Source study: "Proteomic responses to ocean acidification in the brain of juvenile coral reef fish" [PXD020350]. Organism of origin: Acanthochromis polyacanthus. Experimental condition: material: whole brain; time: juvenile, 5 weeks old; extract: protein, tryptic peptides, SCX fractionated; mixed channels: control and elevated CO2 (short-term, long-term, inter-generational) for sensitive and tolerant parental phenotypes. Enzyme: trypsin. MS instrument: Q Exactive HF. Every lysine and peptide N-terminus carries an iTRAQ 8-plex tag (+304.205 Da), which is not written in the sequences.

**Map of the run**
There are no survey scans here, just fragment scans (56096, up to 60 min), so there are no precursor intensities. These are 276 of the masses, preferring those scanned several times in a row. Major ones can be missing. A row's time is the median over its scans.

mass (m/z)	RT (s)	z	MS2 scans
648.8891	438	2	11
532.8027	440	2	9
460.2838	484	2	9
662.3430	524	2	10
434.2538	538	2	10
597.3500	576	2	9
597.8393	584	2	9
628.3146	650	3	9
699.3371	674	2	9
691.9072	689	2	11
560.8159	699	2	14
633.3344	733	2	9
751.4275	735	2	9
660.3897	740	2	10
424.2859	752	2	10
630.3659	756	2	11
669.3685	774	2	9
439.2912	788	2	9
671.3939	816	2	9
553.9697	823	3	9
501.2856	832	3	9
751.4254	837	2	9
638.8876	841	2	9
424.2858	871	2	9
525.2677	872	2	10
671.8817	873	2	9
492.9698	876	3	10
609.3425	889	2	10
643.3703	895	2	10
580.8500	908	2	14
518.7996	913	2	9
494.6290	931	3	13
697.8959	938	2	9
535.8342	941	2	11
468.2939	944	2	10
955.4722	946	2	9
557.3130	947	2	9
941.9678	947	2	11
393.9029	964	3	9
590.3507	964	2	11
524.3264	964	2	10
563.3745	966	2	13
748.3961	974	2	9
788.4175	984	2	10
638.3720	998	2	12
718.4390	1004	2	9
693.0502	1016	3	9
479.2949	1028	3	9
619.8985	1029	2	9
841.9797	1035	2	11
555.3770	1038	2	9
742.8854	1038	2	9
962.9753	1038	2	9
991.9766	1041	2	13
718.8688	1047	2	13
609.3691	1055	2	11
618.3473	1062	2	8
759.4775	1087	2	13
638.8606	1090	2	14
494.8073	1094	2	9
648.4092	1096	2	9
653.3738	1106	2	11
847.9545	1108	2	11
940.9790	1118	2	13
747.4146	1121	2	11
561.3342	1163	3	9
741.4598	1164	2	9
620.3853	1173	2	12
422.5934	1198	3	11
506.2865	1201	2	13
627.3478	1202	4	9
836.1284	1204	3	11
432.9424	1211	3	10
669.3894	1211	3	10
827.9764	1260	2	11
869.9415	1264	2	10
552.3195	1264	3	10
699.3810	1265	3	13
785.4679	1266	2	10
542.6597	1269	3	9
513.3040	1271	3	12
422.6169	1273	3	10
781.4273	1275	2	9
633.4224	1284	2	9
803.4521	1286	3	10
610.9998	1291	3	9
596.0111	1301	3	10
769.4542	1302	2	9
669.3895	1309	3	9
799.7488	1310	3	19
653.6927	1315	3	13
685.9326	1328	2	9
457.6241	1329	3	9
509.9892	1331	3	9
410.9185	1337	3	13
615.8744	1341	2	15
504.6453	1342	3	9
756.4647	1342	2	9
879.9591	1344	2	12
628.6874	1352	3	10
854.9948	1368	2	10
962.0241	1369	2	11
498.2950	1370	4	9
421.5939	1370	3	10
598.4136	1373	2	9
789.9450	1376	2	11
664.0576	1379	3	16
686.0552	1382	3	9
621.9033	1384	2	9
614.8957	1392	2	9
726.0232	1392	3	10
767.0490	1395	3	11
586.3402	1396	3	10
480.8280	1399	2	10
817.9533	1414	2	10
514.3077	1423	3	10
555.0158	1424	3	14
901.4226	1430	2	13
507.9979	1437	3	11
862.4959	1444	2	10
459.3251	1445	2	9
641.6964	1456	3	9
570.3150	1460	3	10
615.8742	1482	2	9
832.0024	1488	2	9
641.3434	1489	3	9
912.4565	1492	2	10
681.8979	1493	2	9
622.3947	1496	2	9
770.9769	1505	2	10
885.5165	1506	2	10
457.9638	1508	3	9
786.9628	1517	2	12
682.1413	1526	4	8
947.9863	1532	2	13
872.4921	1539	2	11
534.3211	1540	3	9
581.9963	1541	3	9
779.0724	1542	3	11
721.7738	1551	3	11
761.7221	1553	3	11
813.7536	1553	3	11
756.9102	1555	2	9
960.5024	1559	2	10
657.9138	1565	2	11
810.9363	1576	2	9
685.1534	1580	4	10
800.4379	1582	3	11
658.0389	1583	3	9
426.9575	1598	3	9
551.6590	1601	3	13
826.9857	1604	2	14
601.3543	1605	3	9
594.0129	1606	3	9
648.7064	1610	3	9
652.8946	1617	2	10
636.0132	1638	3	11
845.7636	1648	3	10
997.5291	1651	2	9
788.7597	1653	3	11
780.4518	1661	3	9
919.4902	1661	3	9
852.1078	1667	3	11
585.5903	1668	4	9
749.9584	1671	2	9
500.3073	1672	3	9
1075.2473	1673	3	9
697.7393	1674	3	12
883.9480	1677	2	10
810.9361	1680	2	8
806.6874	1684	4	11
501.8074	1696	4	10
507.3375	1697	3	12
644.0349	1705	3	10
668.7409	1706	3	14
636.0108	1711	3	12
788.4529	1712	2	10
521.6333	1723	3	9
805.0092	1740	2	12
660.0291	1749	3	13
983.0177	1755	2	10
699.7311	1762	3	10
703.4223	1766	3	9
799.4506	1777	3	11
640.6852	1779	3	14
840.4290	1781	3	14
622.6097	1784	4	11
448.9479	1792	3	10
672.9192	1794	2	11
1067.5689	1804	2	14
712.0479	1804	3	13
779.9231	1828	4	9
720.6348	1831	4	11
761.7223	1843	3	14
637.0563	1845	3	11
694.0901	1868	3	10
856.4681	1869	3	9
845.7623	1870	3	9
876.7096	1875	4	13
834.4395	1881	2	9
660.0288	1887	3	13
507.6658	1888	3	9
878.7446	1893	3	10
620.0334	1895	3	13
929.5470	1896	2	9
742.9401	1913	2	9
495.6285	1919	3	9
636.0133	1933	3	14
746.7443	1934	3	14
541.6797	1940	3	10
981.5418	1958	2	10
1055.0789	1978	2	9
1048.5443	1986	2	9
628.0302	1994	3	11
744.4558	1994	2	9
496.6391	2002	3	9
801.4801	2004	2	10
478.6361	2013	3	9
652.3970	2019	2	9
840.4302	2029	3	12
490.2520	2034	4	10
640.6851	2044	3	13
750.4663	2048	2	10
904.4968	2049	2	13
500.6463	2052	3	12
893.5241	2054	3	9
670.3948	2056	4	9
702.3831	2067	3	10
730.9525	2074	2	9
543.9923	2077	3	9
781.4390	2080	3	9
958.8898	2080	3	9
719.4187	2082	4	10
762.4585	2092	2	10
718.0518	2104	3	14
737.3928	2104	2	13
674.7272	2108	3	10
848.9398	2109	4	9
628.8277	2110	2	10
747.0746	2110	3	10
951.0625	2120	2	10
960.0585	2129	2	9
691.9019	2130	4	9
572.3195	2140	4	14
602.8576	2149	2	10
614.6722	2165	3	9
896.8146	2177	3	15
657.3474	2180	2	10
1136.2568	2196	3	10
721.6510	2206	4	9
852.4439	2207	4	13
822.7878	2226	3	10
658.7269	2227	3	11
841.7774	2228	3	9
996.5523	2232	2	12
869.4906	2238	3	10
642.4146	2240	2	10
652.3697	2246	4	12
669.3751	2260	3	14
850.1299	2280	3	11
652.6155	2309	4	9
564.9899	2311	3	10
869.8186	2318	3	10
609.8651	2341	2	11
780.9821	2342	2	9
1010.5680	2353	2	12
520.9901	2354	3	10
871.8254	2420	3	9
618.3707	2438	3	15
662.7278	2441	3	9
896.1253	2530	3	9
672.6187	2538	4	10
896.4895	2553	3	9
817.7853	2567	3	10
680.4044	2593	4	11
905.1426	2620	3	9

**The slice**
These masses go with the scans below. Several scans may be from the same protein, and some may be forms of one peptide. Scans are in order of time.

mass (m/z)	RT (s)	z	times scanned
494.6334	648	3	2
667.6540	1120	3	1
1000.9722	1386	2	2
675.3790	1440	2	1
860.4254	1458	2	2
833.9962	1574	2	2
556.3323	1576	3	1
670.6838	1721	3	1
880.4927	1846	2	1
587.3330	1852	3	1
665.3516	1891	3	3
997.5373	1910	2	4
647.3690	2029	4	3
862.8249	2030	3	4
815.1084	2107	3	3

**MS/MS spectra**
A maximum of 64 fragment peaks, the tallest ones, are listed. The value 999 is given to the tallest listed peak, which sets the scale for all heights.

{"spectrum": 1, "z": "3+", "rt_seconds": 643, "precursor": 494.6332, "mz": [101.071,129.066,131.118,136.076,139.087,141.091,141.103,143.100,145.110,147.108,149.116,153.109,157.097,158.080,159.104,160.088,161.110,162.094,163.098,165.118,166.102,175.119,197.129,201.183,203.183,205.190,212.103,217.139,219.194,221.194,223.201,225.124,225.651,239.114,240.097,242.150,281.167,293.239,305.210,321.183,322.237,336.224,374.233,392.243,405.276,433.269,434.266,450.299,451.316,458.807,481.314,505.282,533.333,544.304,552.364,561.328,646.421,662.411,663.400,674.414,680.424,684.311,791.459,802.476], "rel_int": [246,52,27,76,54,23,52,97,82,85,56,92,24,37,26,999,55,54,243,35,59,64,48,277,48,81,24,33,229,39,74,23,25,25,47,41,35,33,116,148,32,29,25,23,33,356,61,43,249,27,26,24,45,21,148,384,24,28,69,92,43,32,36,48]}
Top hit: QQLQQTK (confident, 99%)
Peaks accounted for: 451.316 (y1) | 552.364 (y2) | 680.424 (y3) | 433.269 (b1) | 561.328 (b2) | 674.414 (b3) | 802.476 (b4) | 662.411 (y3-H2O) | 663.400 (y3-NH3) | 791.459 (y4-NH3) | 544.304 (b2-NH3) | 405.276 (a1) | 533.333 (a2) | 646.421 (a3) | 101.071 (Imm-Q) | 305.210 (intact tag)

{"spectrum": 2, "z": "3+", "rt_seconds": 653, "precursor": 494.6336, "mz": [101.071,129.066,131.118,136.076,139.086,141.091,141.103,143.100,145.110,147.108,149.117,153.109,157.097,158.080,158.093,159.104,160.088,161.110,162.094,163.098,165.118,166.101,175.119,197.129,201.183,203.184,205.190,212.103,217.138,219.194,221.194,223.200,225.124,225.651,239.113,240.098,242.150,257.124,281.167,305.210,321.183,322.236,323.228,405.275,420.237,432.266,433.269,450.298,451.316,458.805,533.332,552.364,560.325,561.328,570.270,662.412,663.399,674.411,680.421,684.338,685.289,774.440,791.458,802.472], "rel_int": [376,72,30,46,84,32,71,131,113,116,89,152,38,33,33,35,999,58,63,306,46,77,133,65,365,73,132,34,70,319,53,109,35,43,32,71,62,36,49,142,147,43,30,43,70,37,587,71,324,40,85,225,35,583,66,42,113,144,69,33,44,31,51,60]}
Same precursor as scan 1 and at about the same time. Shared peaks include that scan's b1, b2, b3, b4, y1, y2 and y3.
Top hit: QQLQQTK (confident, 99%)
Peaks accounted for: 451.316 (y1) | 552.364 (y2) | 680.421 (y3) | 433.269 (b1) | 561.328 (b2) | 674.411 (b3) | 802.472 (b4) | 662.412 (y3-H2O) | 663.399 (y3-NH3) | 791.458 (y4-NH3) | 405.275 (a1) | 533.332 (a2) | 101.071 (Imm-Q) | 305.210 (intact tag)

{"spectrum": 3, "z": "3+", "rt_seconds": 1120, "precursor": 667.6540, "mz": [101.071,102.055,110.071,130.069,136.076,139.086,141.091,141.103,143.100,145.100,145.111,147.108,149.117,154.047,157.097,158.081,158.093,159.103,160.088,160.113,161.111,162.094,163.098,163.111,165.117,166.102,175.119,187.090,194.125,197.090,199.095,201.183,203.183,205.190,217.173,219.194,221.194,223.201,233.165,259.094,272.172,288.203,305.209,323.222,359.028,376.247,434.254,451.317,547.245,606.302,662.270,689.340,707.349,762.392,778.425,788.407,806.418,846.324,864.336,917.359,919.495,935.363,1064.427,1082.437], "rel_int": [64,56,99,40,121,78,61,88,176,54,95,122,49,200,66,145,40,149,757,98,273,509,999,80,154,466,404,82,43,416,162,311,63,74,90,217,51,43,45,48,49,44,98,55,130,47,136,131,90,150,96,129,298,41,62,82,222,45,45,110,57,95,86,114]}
Top hit: EGDTVIFASDDEQDR (fairly confident, 90%)
Peaks accounted for: 175.119 (y1) | 547.245 (y4) | 662.270 (y5) | 864.336 (y7) | 935.363 (y8) | 1082.437 (y9) | 434.254 (b1) | 606.302 (b3) | 707.349 (b4) | 806.418 (b5) | 919.495 (b6) | 158.093 (y1-NH3) | 846.324 (y7-H2O) | 917.359 (y8-H2O) | 1064.427 (y9-H2O) | 689.340 (b4-H2O) | 788.407 (b5-H2O) | 778.425 (a5) | 101.071 (Imm-Q) | 102.055 (Imm-E) | 305.209 (intact tag)

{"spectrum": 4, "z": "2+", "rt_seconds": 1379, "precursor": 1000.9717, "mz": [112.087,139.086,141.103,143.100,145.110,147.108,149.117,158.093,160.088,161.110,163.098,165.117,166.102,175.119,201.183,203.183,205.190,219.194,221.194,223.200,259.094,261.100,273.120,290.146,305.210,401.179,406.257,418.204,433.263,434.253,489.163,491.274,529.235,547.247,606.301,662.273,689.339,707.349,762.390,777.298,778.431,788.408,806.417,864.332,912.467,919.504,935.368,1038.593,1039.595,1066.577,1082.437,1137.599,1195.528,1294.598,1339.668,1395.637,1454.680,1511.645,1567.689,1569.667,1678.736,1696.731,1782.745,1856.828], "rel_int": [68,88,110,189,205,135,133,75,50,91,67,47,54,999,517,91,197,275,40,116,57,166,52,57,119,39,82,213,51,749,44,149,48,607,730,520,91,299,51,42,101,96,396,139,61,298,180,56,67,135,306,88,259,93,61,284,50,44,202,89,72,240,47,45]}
The same neutral mass as scan 3, at another charge, but 4 min later. The peaks in common include that scan's b5, b6, y1, y4, y5, y7, y8 and y9.
Top hit: EGDTVIFASDDEQDR (confident, 99%)
Peaks accounted for: 175.119 (y1) | 290.146 (y2) | 418.204 (y3) | 547.247 (y4) | 662.273 (y5) | 777.298 (y6) | 864.332 (y7) | 935.368 (y8) | 1082.437 (y9) | 1195.528 (y10) | 1294.598 (y11) | 1395.637 (y12) | 1567.689 (y14) | 434.253 (b1) | 491.274 (b2) | 606.301 (b3) | 707.349 (b4) | 806.417 (b5) | 919.504 (b6) | 1066.577 (b7) | 1137.599 (b8) | 1339.668 (b10) | 1454.680 (b11) | 158.093 (y1-NH3) | 273.120 (y2-NH3) | 401.179 (y3-NH3) | 529.235 (y4-H2O) | 689.339 (b4-H2O) | 788.408 (b5-H2O) | 406.257 (a1) | 112.087 (Imm-R-NH3) | 305.210 (intact tag)

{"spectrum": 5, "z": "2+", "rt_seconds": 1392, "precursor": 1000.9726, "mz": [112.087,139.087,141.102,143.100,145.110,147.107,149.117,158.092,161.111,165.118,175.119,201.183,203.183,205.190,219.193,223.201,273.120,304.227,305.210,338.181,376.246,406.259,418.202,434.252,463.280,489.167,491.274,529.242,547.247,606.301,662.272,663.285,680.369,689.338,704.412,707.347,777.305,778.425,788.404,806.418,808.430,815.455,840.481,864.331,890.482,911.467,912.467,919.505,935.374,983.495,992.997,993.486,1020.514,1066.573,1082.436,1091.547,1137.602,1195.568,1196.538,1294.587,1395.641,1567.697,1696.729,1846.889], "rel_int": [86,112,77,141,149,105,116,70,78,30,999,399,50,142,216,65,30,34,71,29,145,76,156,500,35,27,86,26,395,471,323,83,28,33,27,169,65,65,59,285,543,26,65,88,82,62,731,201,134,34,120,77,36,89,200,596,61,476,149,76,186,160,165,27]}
Same precursor as scan 4 and at about the same time. Shared peaks include that scan's y5, y6, y7, y8, y9, y11, y12 and y14.
Top hit: EGDTVIFASDDEQDR (confident, 99%)
Peaks accounted for: 175.119 (y1) | 418.202 (y3) | 547.247 (y4) | 662.272 (y5) | 777.305 (y6) | 864.331 (y7) | 935.374 (y8) | 1082.436 (y9) | 1294.587 (y11) | 1395.641 (y12) | 1567.697 (y14) | 434.252 (b1) | 491.274 (b2) | 606.301 (b3) | 707.347 (b4) | 806.418 (b5) | 919.505 (b6) | 1066.573 (b7) | 1137.602 (b8) | 158.092 (y1-NH3) | 273.120 (y2-NH3) | 529.242 (y4-H2O) | 689.338 (b4-H2O) | 788.404 (b5-H2O) | 406.259 (a1) | 463.280 (a2) | 778.425 (a5) | 112.087 (Imm-R-NH3) | 305.210 (intact tag)

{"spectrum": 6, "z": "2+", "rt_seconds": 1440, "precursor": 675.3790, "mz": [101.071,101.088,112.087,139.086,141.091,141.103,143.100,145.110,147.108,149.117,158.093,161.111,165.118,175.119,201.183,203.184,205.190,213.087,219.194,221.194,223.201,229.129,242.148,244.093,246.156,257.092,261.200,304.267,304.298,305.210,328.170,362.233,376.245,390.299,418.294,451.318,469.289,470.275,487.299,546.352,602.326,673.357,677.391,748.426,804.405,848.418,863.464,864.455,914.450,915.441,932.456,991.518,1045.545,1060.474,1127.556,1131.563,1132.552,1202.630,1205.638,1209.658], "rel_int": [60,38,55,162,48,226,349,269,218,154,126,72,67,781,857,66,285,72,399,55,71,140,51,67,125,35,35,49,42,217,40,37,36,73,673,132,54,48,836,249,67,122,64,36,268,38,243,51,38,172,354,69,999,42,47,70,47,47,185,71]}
Top hit: LQMADQIAR (confident, 99%)
Peaks accounted for: 175.119 (y1) | 246.156 (y2) | 487.299 (y4) | 602.326 (y5) | 673.357 (y6) | 804.405 (y7) | 932.456 (y8) | 418.294 (b1) | 546.352 (b2) | 677.391 (b3) | 748.426 (b4) | 863.464 (b5) | 991.518 (b6) | 158.093 (y1-NH3) | 229.129 (y2-NH3) | 469.289 (y4-H2O) | 470.275 (y4-NH3) | 914.450 (y8-H2O) | 915.441 (y8-NH3) | 390.299 (a1) | 242.148 (QI internal) | 244.093 (DQ internal) | 101.071 (Imm-Q) | 112.087 (Imm-R-NH3)

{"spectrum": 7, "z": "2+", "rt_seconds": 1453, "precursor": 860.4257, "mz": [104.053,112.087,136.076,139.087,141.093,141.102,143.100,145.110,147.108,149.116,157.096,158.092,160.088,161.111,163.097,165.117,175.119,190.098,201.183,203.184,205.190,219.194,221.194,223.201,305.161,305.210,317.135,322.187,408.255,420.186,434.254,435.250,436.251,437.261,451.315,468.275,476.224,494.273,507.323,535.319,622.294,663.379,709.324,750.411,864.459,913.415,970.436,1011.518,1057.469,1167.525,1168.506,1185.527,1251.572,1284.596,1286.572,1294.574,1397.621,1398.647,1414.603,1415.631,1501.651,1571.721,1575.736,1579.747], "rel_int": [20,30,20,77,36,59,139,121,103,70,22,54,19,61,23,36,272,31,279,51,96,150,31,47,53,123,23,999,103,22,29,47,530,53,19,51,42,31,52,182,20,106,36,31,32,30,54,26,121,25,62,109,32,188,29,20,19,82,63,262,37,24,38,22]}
Top hit: MVQSGGFSANDFR (confident, 99%)
Peaks accounted for: 175.119 (y1) | 322.187 (y2) | 622.294 (y5) | 709.324 (y6) | 913.415 (y8) | 970.436 (y9) | 1057.469 (y10) | 1185.527 (y11) | 1284.596 (y12) | 436.251 (b1) | 535.319 (b2) | 663.379 (b3) | 750.411 (b4) | 864.459 (b6) | 1011.518 (b7) | 158.092 (y1-NH3) | 305.161 (y2-NH3) | 420.186 (y3-NH3) | 1167.525 (y11-H2O) | 1168.506 (y11-NH3) | 408.255 (a1) | 507.323 (a2) | 104.053 (Imm-M) | 112.087 (Imm-R-NH3) | 305.210 (intact tag)

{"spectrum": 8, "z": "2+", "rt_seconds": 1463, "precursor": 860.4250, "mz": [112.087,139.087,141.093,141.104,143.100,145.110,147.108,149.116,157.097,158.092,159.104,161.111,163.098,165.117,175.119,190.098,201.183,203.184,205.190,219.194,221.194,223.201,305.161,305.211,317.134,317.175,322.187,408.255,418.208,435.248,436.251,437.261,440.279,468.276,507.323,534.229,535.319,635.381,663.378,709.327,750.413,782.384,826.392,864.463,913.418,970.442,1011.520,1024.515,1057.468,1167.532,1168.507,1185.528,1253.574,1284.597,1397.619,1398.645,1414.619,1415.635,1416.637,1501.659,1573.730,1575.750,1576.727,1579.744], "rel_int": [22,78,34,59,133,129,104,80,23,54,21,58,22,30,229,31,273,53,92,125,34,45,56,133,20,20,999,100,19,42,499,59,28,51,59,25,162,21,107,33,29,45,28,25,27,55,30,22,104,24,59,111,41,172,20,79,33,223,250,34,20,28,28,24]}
The same precursor as scan 7 and at about the same time. The peaks in common include scan 7's y1, y2, y6, y8, y9, y10, y11 and y12.
Top hit: MVQSGGFSANDFR (confident, 99%)
Peaks accounted for: 175.119 (y1) | 322.187 (y2) | 709.327 (y6) | 913.418 (y8) | 970.442 (y9) | 1057.468 (y10) | 1185.528 (y11) | 1284.597 (y12) | 436.251 (b1) | 535.319 (b2) | 663.378 (b3) | 750.413 (b4) | 864.463 (b6) | 1011.520 (b7) | 1398.645 (b11) | 158.092 (y1-NH3) | 305.161 (y2-NH3) | 534.229 (y4-NH3) | 1167.532 (y11-H2O) | 1168.507 (y11-NH3) | 408.255 (a1) | 507.323 (a2) | 635.381 (a3) | 112.087 (Imm-R-NH3) | 305.211 (intact tag)
Likely also present: YGGDEIPYSPYR [z=2] - 782.384 (y6) | 826.392 (b5) | 1024.515 (y8) | 1253.574 (y11)

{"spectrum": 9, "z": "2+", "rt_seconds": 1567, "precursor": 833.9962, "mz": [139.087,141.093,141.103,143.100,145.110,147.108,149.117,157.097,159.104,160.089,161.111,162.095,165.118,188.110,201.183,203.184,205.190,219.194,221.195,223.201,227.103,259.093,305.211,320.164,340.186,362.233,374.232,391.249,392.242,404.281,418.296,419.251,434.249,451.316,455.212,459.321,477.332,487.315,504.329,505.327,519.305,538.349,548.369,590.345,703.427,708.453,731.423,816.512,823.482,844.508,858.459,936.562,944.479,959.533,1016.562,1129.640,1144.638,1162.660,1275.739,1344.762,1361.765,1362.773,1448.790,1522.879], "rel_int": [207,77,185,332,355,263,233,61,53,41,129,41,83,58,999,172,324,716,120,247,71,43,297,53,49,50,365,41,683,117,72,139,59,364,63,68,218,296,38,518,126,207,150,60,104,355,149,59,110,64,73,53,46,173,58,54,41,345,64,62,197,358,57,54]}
Top hit: SLPEIDGLSK (confident, 99%)
Peaks accounted for: 451.316 (y1) | 538.349 (y2) | 708.453 (y4) | 823.482 (y5) | 936.562 (y6) | 1162.660 (y8) | 1275.739 (y9) | 392.242 (b1) | 505.327 (b2) | 731.423 (b4) | 844.508 (b5) | 959.533 (b6) | 1016.562 (b7) | 1129.640 (b8) | 1144.638 (y8-H2O) | 487.315 (b2-H2O) | 477.332 (a2) | 703.427 (a4) | 816.512 (a5) | 340.186 (LPE internal) | 455.212 (PEID internal) | 305.211 (intact tag)

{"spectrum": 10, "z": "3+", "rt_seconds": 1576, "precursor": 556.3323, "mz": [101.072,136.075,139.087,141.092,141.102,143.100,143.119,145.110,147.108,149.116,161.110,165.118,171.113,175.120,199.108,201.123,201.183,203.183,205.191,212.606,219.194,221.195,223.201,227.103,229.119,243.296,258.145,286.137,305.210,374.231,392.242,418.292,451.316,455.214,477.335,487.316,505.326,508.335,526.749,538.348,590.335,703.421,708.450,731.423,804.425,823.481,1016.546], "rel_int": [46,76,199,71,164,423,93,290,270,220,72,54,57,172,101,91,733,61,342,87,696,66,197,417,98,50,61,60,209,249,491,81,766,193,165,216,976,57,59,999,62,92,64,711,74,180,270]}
Same neutral mass as scan 9, in a different charge state and at about the same time. Recurring here: that scan's b1, b2, b4, b7, y1, y2, y4 and y5.
Top hit: SLPEIDGLSK (confident, 99%)
Peaks accounted for: 451.316 (y1) | 538.348 (y2) | 708.450 (y4) | 823.481 (y5) | 392.242 (b1) | 505.326 (b2) | 731.423 (b4) | 1016.546 (b7) | 487.316 (b2-H2O) | 477.335 (a2) | 703.421 (a4) | 143.119 (GL-CO internal) | 171.113 (GL internal) | 199.108 (PE-CO internal) | 201.123 (LS internal) | 227.103 (PE internal) | 229.119 (ID internal) | 258.145 (GLS internal) | 286.137 (IDG internal) | 455.214 (PEID internal) | 305.210 (intact tag)

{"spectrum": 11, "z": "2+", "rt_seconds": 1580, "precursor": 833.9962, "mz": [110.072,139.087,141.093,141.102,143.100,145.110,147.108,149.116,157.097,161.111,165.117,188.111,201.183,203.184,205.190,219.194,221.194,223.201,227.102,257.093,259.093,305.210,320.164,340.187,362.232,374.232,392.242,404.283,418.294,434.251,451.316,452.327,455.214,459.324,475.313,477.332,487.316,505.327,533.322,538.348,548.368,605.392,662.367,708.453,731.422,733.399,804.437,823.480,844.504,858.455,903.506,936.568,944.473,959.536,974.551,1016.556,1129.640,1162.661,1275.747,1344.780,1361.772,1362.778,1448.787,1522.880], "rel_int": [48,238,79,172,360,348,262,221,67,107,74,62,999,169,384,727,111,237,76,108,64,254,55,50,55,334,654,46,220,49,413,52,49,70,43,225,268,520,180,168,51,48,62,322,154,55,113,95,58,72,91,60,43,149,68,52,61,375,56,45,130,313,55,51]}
The same precursor as scan 9 and at about the same time. Shared peaks include that scan's b8, y1, y2, y4, y5, y6, y8 and y9.
Top hit: SLPEIDGLSK (confident, 99%)
Peaks accounted for: 451.316 (y1) | 538.348 (y2) | 708.453 (y4) | 823.480 (y5) | 936.568 (y6) | 1162.661 (y8) | 1275.747 (y9) | 392.242 (b1) | 505.327 (b2) | 731.422 (b4) | 844.504 (b5) | 959.536 (b6) | 1016.556 (b7) | 1129.640 (b8) | 487.316 (b2-H2O) | 477.332 (a2) | 340.187 (LPE internal) | 455.214 (PEID internal) | 305.210 (intact tag)
Likely also present: LDEAAVALQK [z=2] - 533.322 (b2) | 662.367 (b3) | 733.399 (b4) | 804.437 (b5) | 903.506 (b6)

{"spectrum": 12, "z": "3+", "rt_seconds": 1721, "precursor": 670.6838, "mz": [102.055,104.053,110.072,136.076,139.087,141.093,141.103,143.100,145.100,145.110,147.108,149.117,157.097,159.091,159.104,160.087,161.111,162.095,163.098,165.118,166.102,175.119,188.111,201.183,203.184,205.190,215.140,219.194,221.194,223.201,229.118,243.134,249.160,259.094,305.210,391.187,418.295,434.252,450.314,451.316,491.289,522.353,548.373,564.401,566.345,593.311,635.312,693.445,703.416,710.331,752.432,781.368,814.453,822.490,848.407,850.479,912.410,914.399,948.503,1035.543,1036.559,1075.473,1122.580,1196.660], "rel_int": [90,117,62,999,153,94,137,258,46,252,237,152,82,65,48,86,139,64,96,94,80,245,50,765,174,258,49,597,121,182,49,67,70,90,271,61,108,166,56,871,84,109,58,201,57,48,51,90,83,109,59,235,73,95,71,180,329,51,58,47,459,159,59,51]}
Top hit: EM(+15.99)EAMYIEELK (confident, 99%)
Peaks accounted for: 451.316 (y1) | 564.401 (y2) | 693.445 (y3) | 822.490 (y4) | 434.252 (b1) | 710.331 (b3) | 781.368 (b4) | 912.410 (b5) | 1075.473 (b6) | 848.407 (b5-CH4SO) | 102.055 (Imm-E) | 104.053 (Imm-M) | 136.076 (Imm-Y) | 305.210 (intact tag)

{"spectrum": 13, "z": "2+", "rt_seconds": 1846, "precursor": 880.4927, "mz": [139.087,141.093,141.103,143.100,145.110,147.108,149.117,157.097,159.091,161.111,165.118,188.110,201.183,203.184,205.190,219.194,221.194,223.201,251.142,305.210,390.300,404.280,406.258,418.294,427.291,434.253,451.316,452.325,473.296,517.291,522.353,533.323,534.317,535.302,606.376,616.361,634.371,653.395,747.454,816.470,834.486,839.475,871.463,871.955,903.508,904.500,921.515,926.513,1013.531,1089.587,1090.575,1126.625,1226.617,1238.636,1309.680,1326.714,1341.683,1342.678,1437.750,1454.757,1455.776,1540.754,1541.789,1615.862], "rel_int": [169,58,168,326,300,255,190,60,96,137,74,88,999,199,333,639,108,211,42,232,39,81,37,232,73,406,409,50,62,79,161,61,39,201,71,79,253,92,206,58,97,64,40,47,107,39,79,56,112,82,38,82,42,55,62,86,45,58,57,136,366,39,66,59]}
Top hit: ETVLSSWMAK (confident, 99%)
Peaks accounted for: 451.316 (y1) | 522.353 (y2) | 653.395 (y3) | 839.475 (y4) | 926.513 (y5) | 1013.531 (y6) | 1126.625 (y7) | 1326.714 (y9) | 434.253 (b1) | 535.302 (b2) | 634.371 (b3) | 747.454 (b4) | 834.486 (b5) | 921.515 (b6) | 1238.636 (b8) | 1309.680 (b9) | 517.291 (b2-H2O) | 616.361 (b3-H2O) | 816.470 (b5-H2O) | 903.508 (b6-H2O) | 1089.587 (b7-H2O) | 406.258 (a1) | 606.376 (a3) | 159.091 (Imm-W) | 305.210 (intact tag)

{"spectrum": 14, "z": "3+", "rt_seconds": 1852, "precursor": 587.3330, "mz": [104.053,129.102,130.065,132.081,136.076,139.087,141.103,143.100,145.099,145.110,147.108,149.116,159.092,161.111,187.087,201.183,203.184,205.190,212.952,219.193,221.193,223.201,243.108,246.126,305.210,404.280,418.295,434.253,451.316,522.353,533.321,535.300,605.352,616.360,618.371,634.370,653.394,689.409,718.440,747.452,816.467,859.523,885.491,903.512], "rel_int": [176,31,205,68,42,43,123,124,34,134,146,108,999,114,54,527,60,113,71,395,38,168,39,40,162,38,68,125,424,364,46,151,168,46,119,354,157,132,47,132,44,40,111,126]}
Same neutral mass as scan 13, in a different charge state and at about the same time. The peaks in common include that scan's b1, b2, b3, b4, y1, y2 and y3.
Top hit: ETVLSSWMAK (confident, 99%)
Peaks accounted for: 451.316 (y1) | 522.353 (y2) | 653.394 (y3) | 434.253 (b1) | 535.300 (b2) | 634.370 (b3) | 747.452 (b4) | 616.360 (b3-H2O) | 816.467 (b5-H2O) | 903.512 (b6-H2O) | 104.053 (Imm-M) | 159.092 (Imm-W) | 305.210 (intact tag)

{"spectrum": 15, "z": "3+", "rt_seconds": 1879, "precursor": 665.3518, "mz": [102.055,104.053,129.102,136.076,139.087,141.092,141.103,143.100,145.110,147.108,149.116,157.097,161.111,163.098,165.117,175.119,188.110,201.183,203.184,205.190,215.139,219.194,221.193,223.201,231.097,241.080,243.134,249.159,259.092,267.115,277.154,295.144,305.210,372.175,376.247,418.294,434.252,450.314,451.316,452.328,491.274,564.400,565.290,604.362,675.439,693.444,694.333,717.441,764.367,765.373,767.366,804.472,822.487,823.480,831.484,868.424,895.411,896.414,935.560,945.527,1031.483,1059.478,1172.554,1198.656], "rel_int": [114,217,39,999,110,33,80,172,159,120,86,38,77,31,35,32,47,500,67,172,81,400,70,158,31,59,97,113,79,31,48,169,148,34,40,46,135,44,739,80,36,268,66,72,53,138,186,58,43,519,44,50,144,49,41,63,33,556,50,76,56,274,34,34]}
Relative to scan 12, the neutral mass is about 16.00 Da lighter. Recurring here: scan 12's b1, y1, y2, y3 and y4. Shifted by that mass: that scan's b3 to 694.333, b4 to 765.373, b5 to 896.414, b6 to 1059.478.
Top hit: EMEAMYIEELK (confident, 99%)
Peaks accounted for: 451.316 (y1) | 564.400 (y2) | 693.444 (y3) | 822.487 (y4) | 935.560 (y5) | 434.252 (b1) | 565.290 (b2) | 694.333 (b3) | 765.373 (b4) | 896.414 (b5) | 1059.478 (b6) | 1172.554 (b7) | 675.439 (y3-H2O) | 804.472 (y4-H2O) | 868.424 (a5) | 1031.483 (a6) | 215.139 (IE-CO internal) | 231.097 (EE-CO internal) | 241.080 (EE-H2O internal) | 243.134 (IE internal) | 249.159 (YI-CO internal) | 259.092 (EE internal) | 277.154 (YI internal) | 372.175 (IEE internal) | 102.055 (Imm-E) | 104.053 (Imm-M) | 136.076 (Imm-Y) | 305.210 (intact tag)

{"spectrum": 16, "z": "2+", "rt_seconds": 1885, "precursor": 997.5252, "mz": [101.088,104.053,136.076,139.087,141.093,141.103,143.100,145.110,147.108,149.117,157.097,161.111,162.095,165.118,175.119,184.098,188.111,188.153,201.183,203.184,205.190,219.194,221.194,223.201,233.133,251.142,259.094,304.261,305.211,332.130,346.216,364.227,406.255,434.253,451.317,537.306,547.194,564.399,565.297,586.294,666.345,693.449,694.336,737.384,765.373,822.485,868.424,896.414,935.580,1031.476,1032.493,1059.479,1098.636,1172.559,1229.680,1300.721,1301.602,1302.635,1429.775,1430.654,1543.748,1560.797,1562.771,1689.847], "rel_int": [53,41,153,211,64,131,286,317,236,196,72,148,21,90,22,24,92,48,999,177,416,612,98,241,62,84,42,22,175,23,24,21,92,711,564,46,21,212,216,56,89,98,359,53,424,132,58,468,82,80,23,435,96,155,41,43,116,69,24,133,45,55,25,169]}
Same neutral mass as scan 15, at another charge and at about the same time. Recurring here: scan 15's b5, b6, b7, y1, y2, y3, y4 and y5.
Top hit: EMEAMYIEELK (confident, 99%)
Peaks accounted for: 451.317 (y1) | 564.399 (y2) | 693.449 (y3) | 822.485 (y4) | 935.580 (y5) | 1098.636 (y6) | 1229.680 (y7) | 1300.721 (y8) | 1429.775 (y9) | 1560.797 (y10) | 434.253 (b1) | 565.297 (b2) | 694.336 (b3) | 765.373 (b4) | 896.414 (b5) | 1059.479 (b6) | 1172.559 (b7) | 1301.602 (b8) | 1430.654 (b9) | 1543.748 (b10) | 406.255 (a1) | 537.306 (a2) | 666.345 (a3) | 737.384 (a4) | 868.424 (a5) | 259.094 (EE internal) | 332.130 (MEA internal) | 104.053 (Imm-M) | 136.076 (Imm-Y) | 305.211 (intact tag)

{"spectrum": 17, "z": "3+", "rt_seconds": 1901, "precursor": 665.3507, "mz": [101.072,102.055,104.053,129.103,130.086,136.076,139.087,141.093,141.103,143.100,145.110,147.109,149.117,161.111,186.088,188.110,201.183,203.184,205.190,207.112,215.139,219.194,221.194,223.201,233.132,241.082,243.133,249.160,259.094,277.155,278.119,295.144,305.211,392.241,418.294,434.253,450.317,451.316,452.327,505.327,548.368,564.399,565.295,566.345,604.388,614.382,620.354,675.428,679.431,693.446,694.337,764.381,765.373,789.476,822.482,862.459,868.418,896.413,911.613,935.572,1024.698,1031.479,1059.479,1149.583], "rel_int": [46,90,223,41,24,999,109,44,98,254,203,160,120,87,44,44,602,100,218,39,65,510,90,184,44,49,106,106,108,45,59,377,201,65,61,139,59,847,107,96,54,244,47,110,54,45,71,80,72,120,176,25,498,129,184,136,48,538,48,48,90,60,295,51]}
The same precursor as scan 15 and at about the same time. Shared peaks include scan 15's b4, b5, b6, y1, y2, y3, y4 and y5.
Top hit: EMEAMYIEELK (confident, 99%)
Peaks accounted for: 451.316 (y1) | 564.399 (y2) | 693.446 (y3) | 822.482 (y4) | 935.572 (y5) | 434.253 (b1) | 565.295 (b2) | 694.337 (b3) | 765.373 (b4) | 896.413 (b5) | 1059.479 (b6) | 675.428 (y3-H2O) | 868.418 (a5) | 1031.479 (a6) | 215.139 (IE-CO internal) | 241.082 (EE-H2O internal) | 243.133 (IE internal) | 249.160 (YI-CO internal) | 259.094 (EE internal) | 277.155 (YI internal) | 102.055 (Imm-E) | 104.053 (Imm-M) | 136.076 (Imm-Y) | 305.211 (intact tag)

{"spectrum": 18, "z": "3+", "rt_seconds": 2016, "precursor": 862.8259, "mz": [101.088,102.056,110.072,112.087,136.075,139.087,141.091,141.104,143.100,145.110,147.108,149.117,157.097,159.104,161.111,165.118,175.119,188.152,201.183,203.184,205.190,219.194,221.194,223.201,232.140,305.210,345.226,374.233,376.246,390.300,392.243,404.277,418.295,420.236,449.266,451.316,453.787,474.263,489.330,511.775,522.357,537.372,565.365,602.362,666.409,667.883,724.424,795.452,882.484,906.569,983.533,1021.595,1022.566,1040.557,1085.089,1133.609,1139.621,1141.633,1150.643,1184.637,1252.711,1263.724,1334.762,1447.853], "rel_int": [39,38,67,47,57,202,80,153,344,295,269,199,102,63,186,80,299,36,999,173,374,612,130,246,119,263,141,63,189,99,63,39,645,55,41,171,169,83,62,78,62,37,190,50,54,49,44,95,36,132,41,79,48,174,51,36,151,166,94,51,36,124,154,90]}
Top hit: LFTESTGVLALEDKELGR (confident, 99%)
Peaks accounted for: 175.119 (y1) | 232.140 (y2) | 345.226 (y3) | 474.263 (y4) | 906.569 (y5) | 453.787 (y5^2) | 1021.595 (y6) | 1150.643 (y7) | 1263.724 (y8) | 1334.762 (y9) | 667.883 (y9^2) | 1447.853 (y10) | 724.424 (y10^2) | 1085.089 (y17^2) | 418.295 (b1) | 565.365 (b2) | 666.409 (b3) | 795.452 (b4) | 882.484 (b5) | 983.533 (b6) | 1040.557 (b7) | 1139.621 (b8) | 1252.711 (b9) | 1133.609 (y7-NH3) | 390.300 (a1) | 537.372 (a2) | 102.056 (Imm-E) | 112.087 (Imm-R-NH3)

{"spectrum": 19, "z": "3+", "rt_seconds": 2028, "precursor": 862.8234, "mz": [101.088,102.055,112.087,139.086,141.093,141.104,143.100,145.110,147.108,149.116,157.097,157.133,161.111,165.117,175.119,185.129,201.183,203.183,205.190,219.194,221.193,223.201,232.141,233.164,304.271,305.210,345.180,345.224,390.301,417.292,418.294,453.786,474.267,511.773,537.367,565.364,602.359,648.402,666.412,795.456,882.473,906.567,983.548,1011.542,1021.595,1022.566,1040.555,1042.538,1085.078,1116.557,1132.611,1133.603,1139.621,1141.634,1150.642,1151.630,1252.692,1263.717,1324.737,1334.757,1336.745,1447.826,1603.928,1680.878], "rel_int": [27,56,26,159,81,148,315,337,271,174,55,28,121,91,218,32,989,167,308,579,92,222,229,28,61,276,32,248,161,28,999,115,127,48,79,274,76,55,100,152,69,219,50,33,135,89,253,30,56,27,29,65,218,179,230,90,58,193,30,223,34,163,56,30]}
Same precursor as scan 18 and at about the same time. The peaks in common include scan 18's y5, y5^2, y6, y7, y8, y9, y10 and y17^2.
Top hit: LFTESTGVLALEDKELGR (confident, 99%)
Peaks accounted for: 175.119 (y1) | 232.141 (y2) | 345.224 (y3) | 474.267 (y4) | 906.567 (y5) | 453.786 (y5^2) | 1021.595 (y6) | 1150.642 (y7) | 1263.717 (y8) | 1334.757 (y9) | 1447.826 (y10) | 1603.928 (y12) | 1011.542 (y16^2) | 1085.078 (y17^2) | 418.294 (b1) | 565.364 (b2) | 666.412 (b3) | 795.456 (b4) | 882.473 (b5) | 983.548 (b6) | 1040.555 (b7) | 1139.621 (b8) | 1252.692 (b9) | 1680.878 (b13) | 1132.611 (y7-H2O) | 1133.603 (y7-NH3) | 648.402 (b3-H2O) | 390.301 (a1) | 537.367 (a2) | 157.097 (GV internal) | 157.133 (LA-CO internal) | 185.129 (LA internal) | 102.055 (Imm-E) | 112.087 (Imm-R-NH3) | 305.210 (intact tag)

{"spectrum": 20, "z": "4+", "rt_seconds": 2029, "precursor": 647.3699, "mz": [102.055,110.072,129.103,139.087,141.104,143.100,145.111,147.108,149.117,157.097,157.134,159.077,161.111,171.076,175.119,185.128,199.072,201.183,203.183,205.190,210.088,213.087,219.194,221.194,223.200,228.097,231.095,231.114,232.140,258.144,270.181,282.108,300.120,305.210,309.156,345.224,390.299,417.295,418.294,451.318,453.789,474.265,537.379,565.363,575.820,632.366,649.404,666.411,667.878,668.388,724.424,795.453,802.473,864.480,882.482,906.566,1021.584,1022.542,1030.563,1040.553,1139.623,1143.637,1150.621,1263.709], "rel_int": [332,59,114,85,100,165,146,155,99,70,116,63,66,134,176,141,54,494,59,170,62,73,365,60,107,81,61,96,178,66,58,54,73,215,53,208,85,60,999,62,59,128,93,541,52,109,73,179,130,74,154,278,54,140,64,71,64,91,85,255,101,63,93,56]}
Same neutral mass as scan 19, in a different charge state and at about the same time. Recurring here: scan 19's y2, y3, y4, y5, y5^2, y6, y7 and y8.
Top hit: LFTESTGVLALEDKELGR (confident, 99%)
Peaks accounted for: 175.119 (y1) | 232.140 (y2) | 345.224 (y3) | 474.265 (y4) | 906.566 (y5) | 453.789 (y5^2) | 1021.584 (y6) | 1150.621 (y7) | 575.820 (y7^2) | 1263.709 (y8) | 632.366 (y8^2) | 667.878 (y9^2) | 724.424 (y10^2) | 802.473 (y12^2) | 418.294 (b1) | 565.363 (b2) | 666.411 (b3) | 795.453 (b4) | 882.482 (b5) | 1040.553 (b7) | 1139.623 (b8) | 864.480 (b5-H2O) | 1022.542 (b7-H2O) | 390.299 (a1) | 129.103 (GV-CO internal) | 157.097 (GV internal) | 157.134 (LA-CO internal) | 159.077 (TG internal) | 185.128 (LA internal) | 213.087 (TE-H2O internal) | 231.095 (TE internal) | 258.144 (TGV internal) | 270.181 (GVL internal) | 102.055 (Imm-E) | 305.210 (intact tag)

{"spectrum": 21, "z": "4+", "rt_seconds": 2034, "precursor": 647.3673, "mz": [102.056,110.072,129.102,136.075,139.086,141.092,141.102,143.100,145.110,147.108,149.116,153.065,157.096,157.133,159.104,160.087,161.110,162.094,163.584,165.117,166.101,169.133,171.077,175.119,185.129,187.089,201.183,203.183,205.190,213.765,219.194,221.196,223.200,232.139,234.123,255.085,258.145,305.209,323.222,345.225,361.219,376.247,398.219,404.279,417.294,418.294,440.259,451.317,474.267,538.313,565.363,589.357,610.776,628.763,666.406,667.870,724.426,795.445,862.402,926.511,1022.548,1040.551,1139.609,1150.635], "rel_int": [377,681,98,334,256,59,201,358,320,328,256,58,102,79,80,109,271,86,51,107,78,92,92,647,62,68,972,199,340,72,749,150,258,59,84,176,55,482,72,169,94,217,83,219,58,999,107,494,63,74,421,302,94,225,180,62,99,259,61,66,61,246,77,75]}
The same neutral mass as scan 19, in a different charge state and at about the same time. The peaks in common include that scan's b4, b7, b8, y1, y2, y3, y4 and y7.
Top hit: LFTESTGVLALEDKELGR (confident, 99%)
Peaks accounted for: 175.119 (y1) | 232.139 (y2) | 345.225 (y3) | 474.267 (y4) | 1150.635 (y7) | 667.870 (y9^2) | 724.426 (y10^2) | 418.294 (b1) | 565.363 (b2) | 666.406 (b3) | 795.445 (b4) | 1040.551 (b7) | 1139.609 (b8) | 1022.548 (b7-H2O) | 258.145 (TGV internal) | 102.056 (Imm-E) | 305.209 (intact tag)

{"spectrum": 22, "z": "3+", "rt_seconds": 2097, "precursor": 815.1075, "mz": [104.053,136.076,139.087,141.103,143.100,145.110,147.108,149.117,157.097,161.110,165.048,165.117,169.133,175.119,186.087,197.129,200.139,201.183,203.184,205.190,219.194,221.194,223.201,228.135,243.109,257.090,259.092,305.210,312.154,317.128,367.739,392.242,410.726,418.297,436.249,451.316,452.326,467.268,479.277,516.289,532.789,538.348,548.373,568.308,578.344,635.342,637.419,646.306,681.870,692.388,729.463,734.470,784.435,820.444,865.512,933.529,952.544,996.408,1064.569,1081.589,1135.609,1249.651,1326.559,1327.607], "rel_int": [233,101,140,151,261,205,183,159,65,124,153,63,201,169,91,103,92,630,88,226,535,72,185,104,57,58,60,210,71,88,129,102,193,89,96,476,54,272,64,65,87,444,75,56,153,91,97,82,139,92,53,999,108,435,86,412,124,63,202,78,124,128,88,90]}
Top hit: SSVNQLMANLESMPVSK (confident, 99%)
Peaks accounted for: 451.316 (y1) | 538.348 (y2) | 637.419 (y3) | 734.470 (y4) | 367.739 (y4^2) | 865.512 (y5) | 952.544 (y6) | 1081.589 (y7) | 392.242 (b1) | 479.277 (b2) | 578.344 (b3) | 692.388 (b4) | 820.444 (b5) | 933.529 (b6) | 1064.569 (b7) | 1135.609 (b8) | 1249.651 (b9) | 681.870 (y10-NH3^2) | 169.133 (PV-CO internal) | 186.087 (AN internal) | 197.129 (PV internal) | 200.139 (NL-CO internal) | 228.135 (NL internal) | 243.109 (NQ internal) | 317.128 (MAN internal) | 104.053 (Imm-M) | 305.210 (intact tag)

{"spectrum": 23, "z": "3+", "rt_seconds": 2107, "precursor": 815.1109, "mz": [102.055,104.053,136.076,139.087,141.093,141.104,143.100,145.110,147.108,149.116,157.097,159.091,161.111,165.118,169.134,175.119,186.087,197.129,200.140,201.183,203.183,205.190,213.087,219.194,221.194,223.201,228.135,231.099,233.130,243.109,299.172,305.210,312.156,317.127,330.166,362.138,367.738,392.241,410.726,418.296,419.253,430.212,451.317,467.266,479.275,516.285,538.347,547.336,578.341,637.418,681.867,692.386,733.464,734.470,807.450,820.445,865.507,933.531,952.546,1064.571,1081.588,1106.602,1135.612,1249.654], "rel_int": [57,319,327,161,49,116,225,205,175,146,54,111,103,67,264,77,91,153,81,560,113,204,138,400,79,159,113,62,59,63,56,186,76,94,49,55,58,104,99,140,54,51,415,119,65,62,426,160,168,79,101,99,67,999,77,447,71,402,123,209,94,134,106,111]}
The same precursor as scan 22 and at about the same time. The peaks in common include that scan's y1, y2, y3, y4, y4^2, y5, y6 and y7.
Top hit: SSVNQLMANLESMPVSK (confident, 99%)
Peaks accounted for: 451.317 (y1) | 538.347 (y2) | 637.418 (y3) | 734.470 (y4) | 367.738 (y4^2) | 865.507 (y5) | 952.546 (y6) | 1081.588 (y7) | 392.241 (b1) | 479.275 (b2) | 578.341 (b3) | 692.386 (b4) | 820.445 (b5) | 933.531 (b6) | 1064.571 (b7) | 1135.612 (b8) | 1249.654 (b9) | 681.867 (y10-NH3^2) | 169.134 (PV-CO internal) | 186.087 (AN internal) | 197.129 (PV internal) | 200.140 (NL-CO internal) | 228.135 (NL internal) | 243.109 (NQ internal) | 299.172 (ANL internal) | 312.156 (LES-H2O internal) | 317.127 (MAN internal) | 330.166 (LES internal) | 430.212 (LMAN internal) | 102.055 (Imm-E) | 104.053 (Imm-M) | 305.210 (intact tag)

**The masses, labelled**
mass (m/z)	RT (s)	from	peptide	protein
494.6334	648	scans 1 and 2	QQLQQTK	Calcium dependent secretion activator (A0A3Q1GJW7)
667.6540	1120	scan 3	EGDTVIFASDDEQDR	Calcium dependent secretion activator (A0A3Q1GJW7)
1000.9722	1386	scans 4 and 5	EGDTVIFASDDEQDR	Calcium dependent secretion activator (A0A3Q1GJW7)
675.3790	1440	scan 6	LQMADQIAR	Calcium dependent secretion activator (A0A3Q1GJW7)
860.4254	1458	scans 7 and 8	MVQSGGFSANDFR	Calcium dependent secretion activator (A0A3Q1GJW7)
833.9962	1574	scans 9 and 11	SLPEIDGLSK	Calcium dependent secretion activator (A0A3Q1GJW7)
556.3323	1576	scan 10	SLPEIDGLSK	Calcium dependent secretion activator (A0A3Q1GJW7)
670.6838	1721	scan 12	EM(+15.99)EAMYIEELK	Calcium dependent secretion activator (A0A3Q1GJW7)
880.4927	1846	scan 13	ETVLSSWMAK	Calcium dependent secretion activator (A0A3Q1GJW7)
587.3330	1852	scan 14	ETVLSSWMAK	Calcium dependent secretion activator (A0A3Q1GJW7)
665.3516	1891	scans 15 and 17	EMEAMYIEELK	Calcium dependent secretion activator (A0A3Q1GJW7)
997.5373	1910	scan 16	EMEAMYIEELK	Calcium dependent secretion activator (A0A3Q1GJW7)
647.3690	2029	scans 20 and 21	LFTESTGVLALEDKELGR	Calcium dependent secretion activator (A0A3Q1GJW7)
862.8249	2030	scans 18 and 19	LFTESTGVLALEDKELGR	Calcium dependent secretion activator (A0A3Q1GJW7)
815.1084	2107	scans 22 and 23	SSVNQLMANLESMPVSK	Calcium dependent secretion activator (A0A3Q1GJW7)

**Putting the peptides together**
- Scans 1, 2, 3, 4, 5, 6, 7, 8, 9, 10, 11, 12, 13, 14, 15, 16, 17, 18, 19, 20, 21, 22 and 23: 9 peptides of Calcium dependent secretion activator (A0A3Q1GJW7). These scans cover residues 115-121, 160-172, 185-204, 279-287, 298-325, 426-443 and 562-576 of its 1333 residues.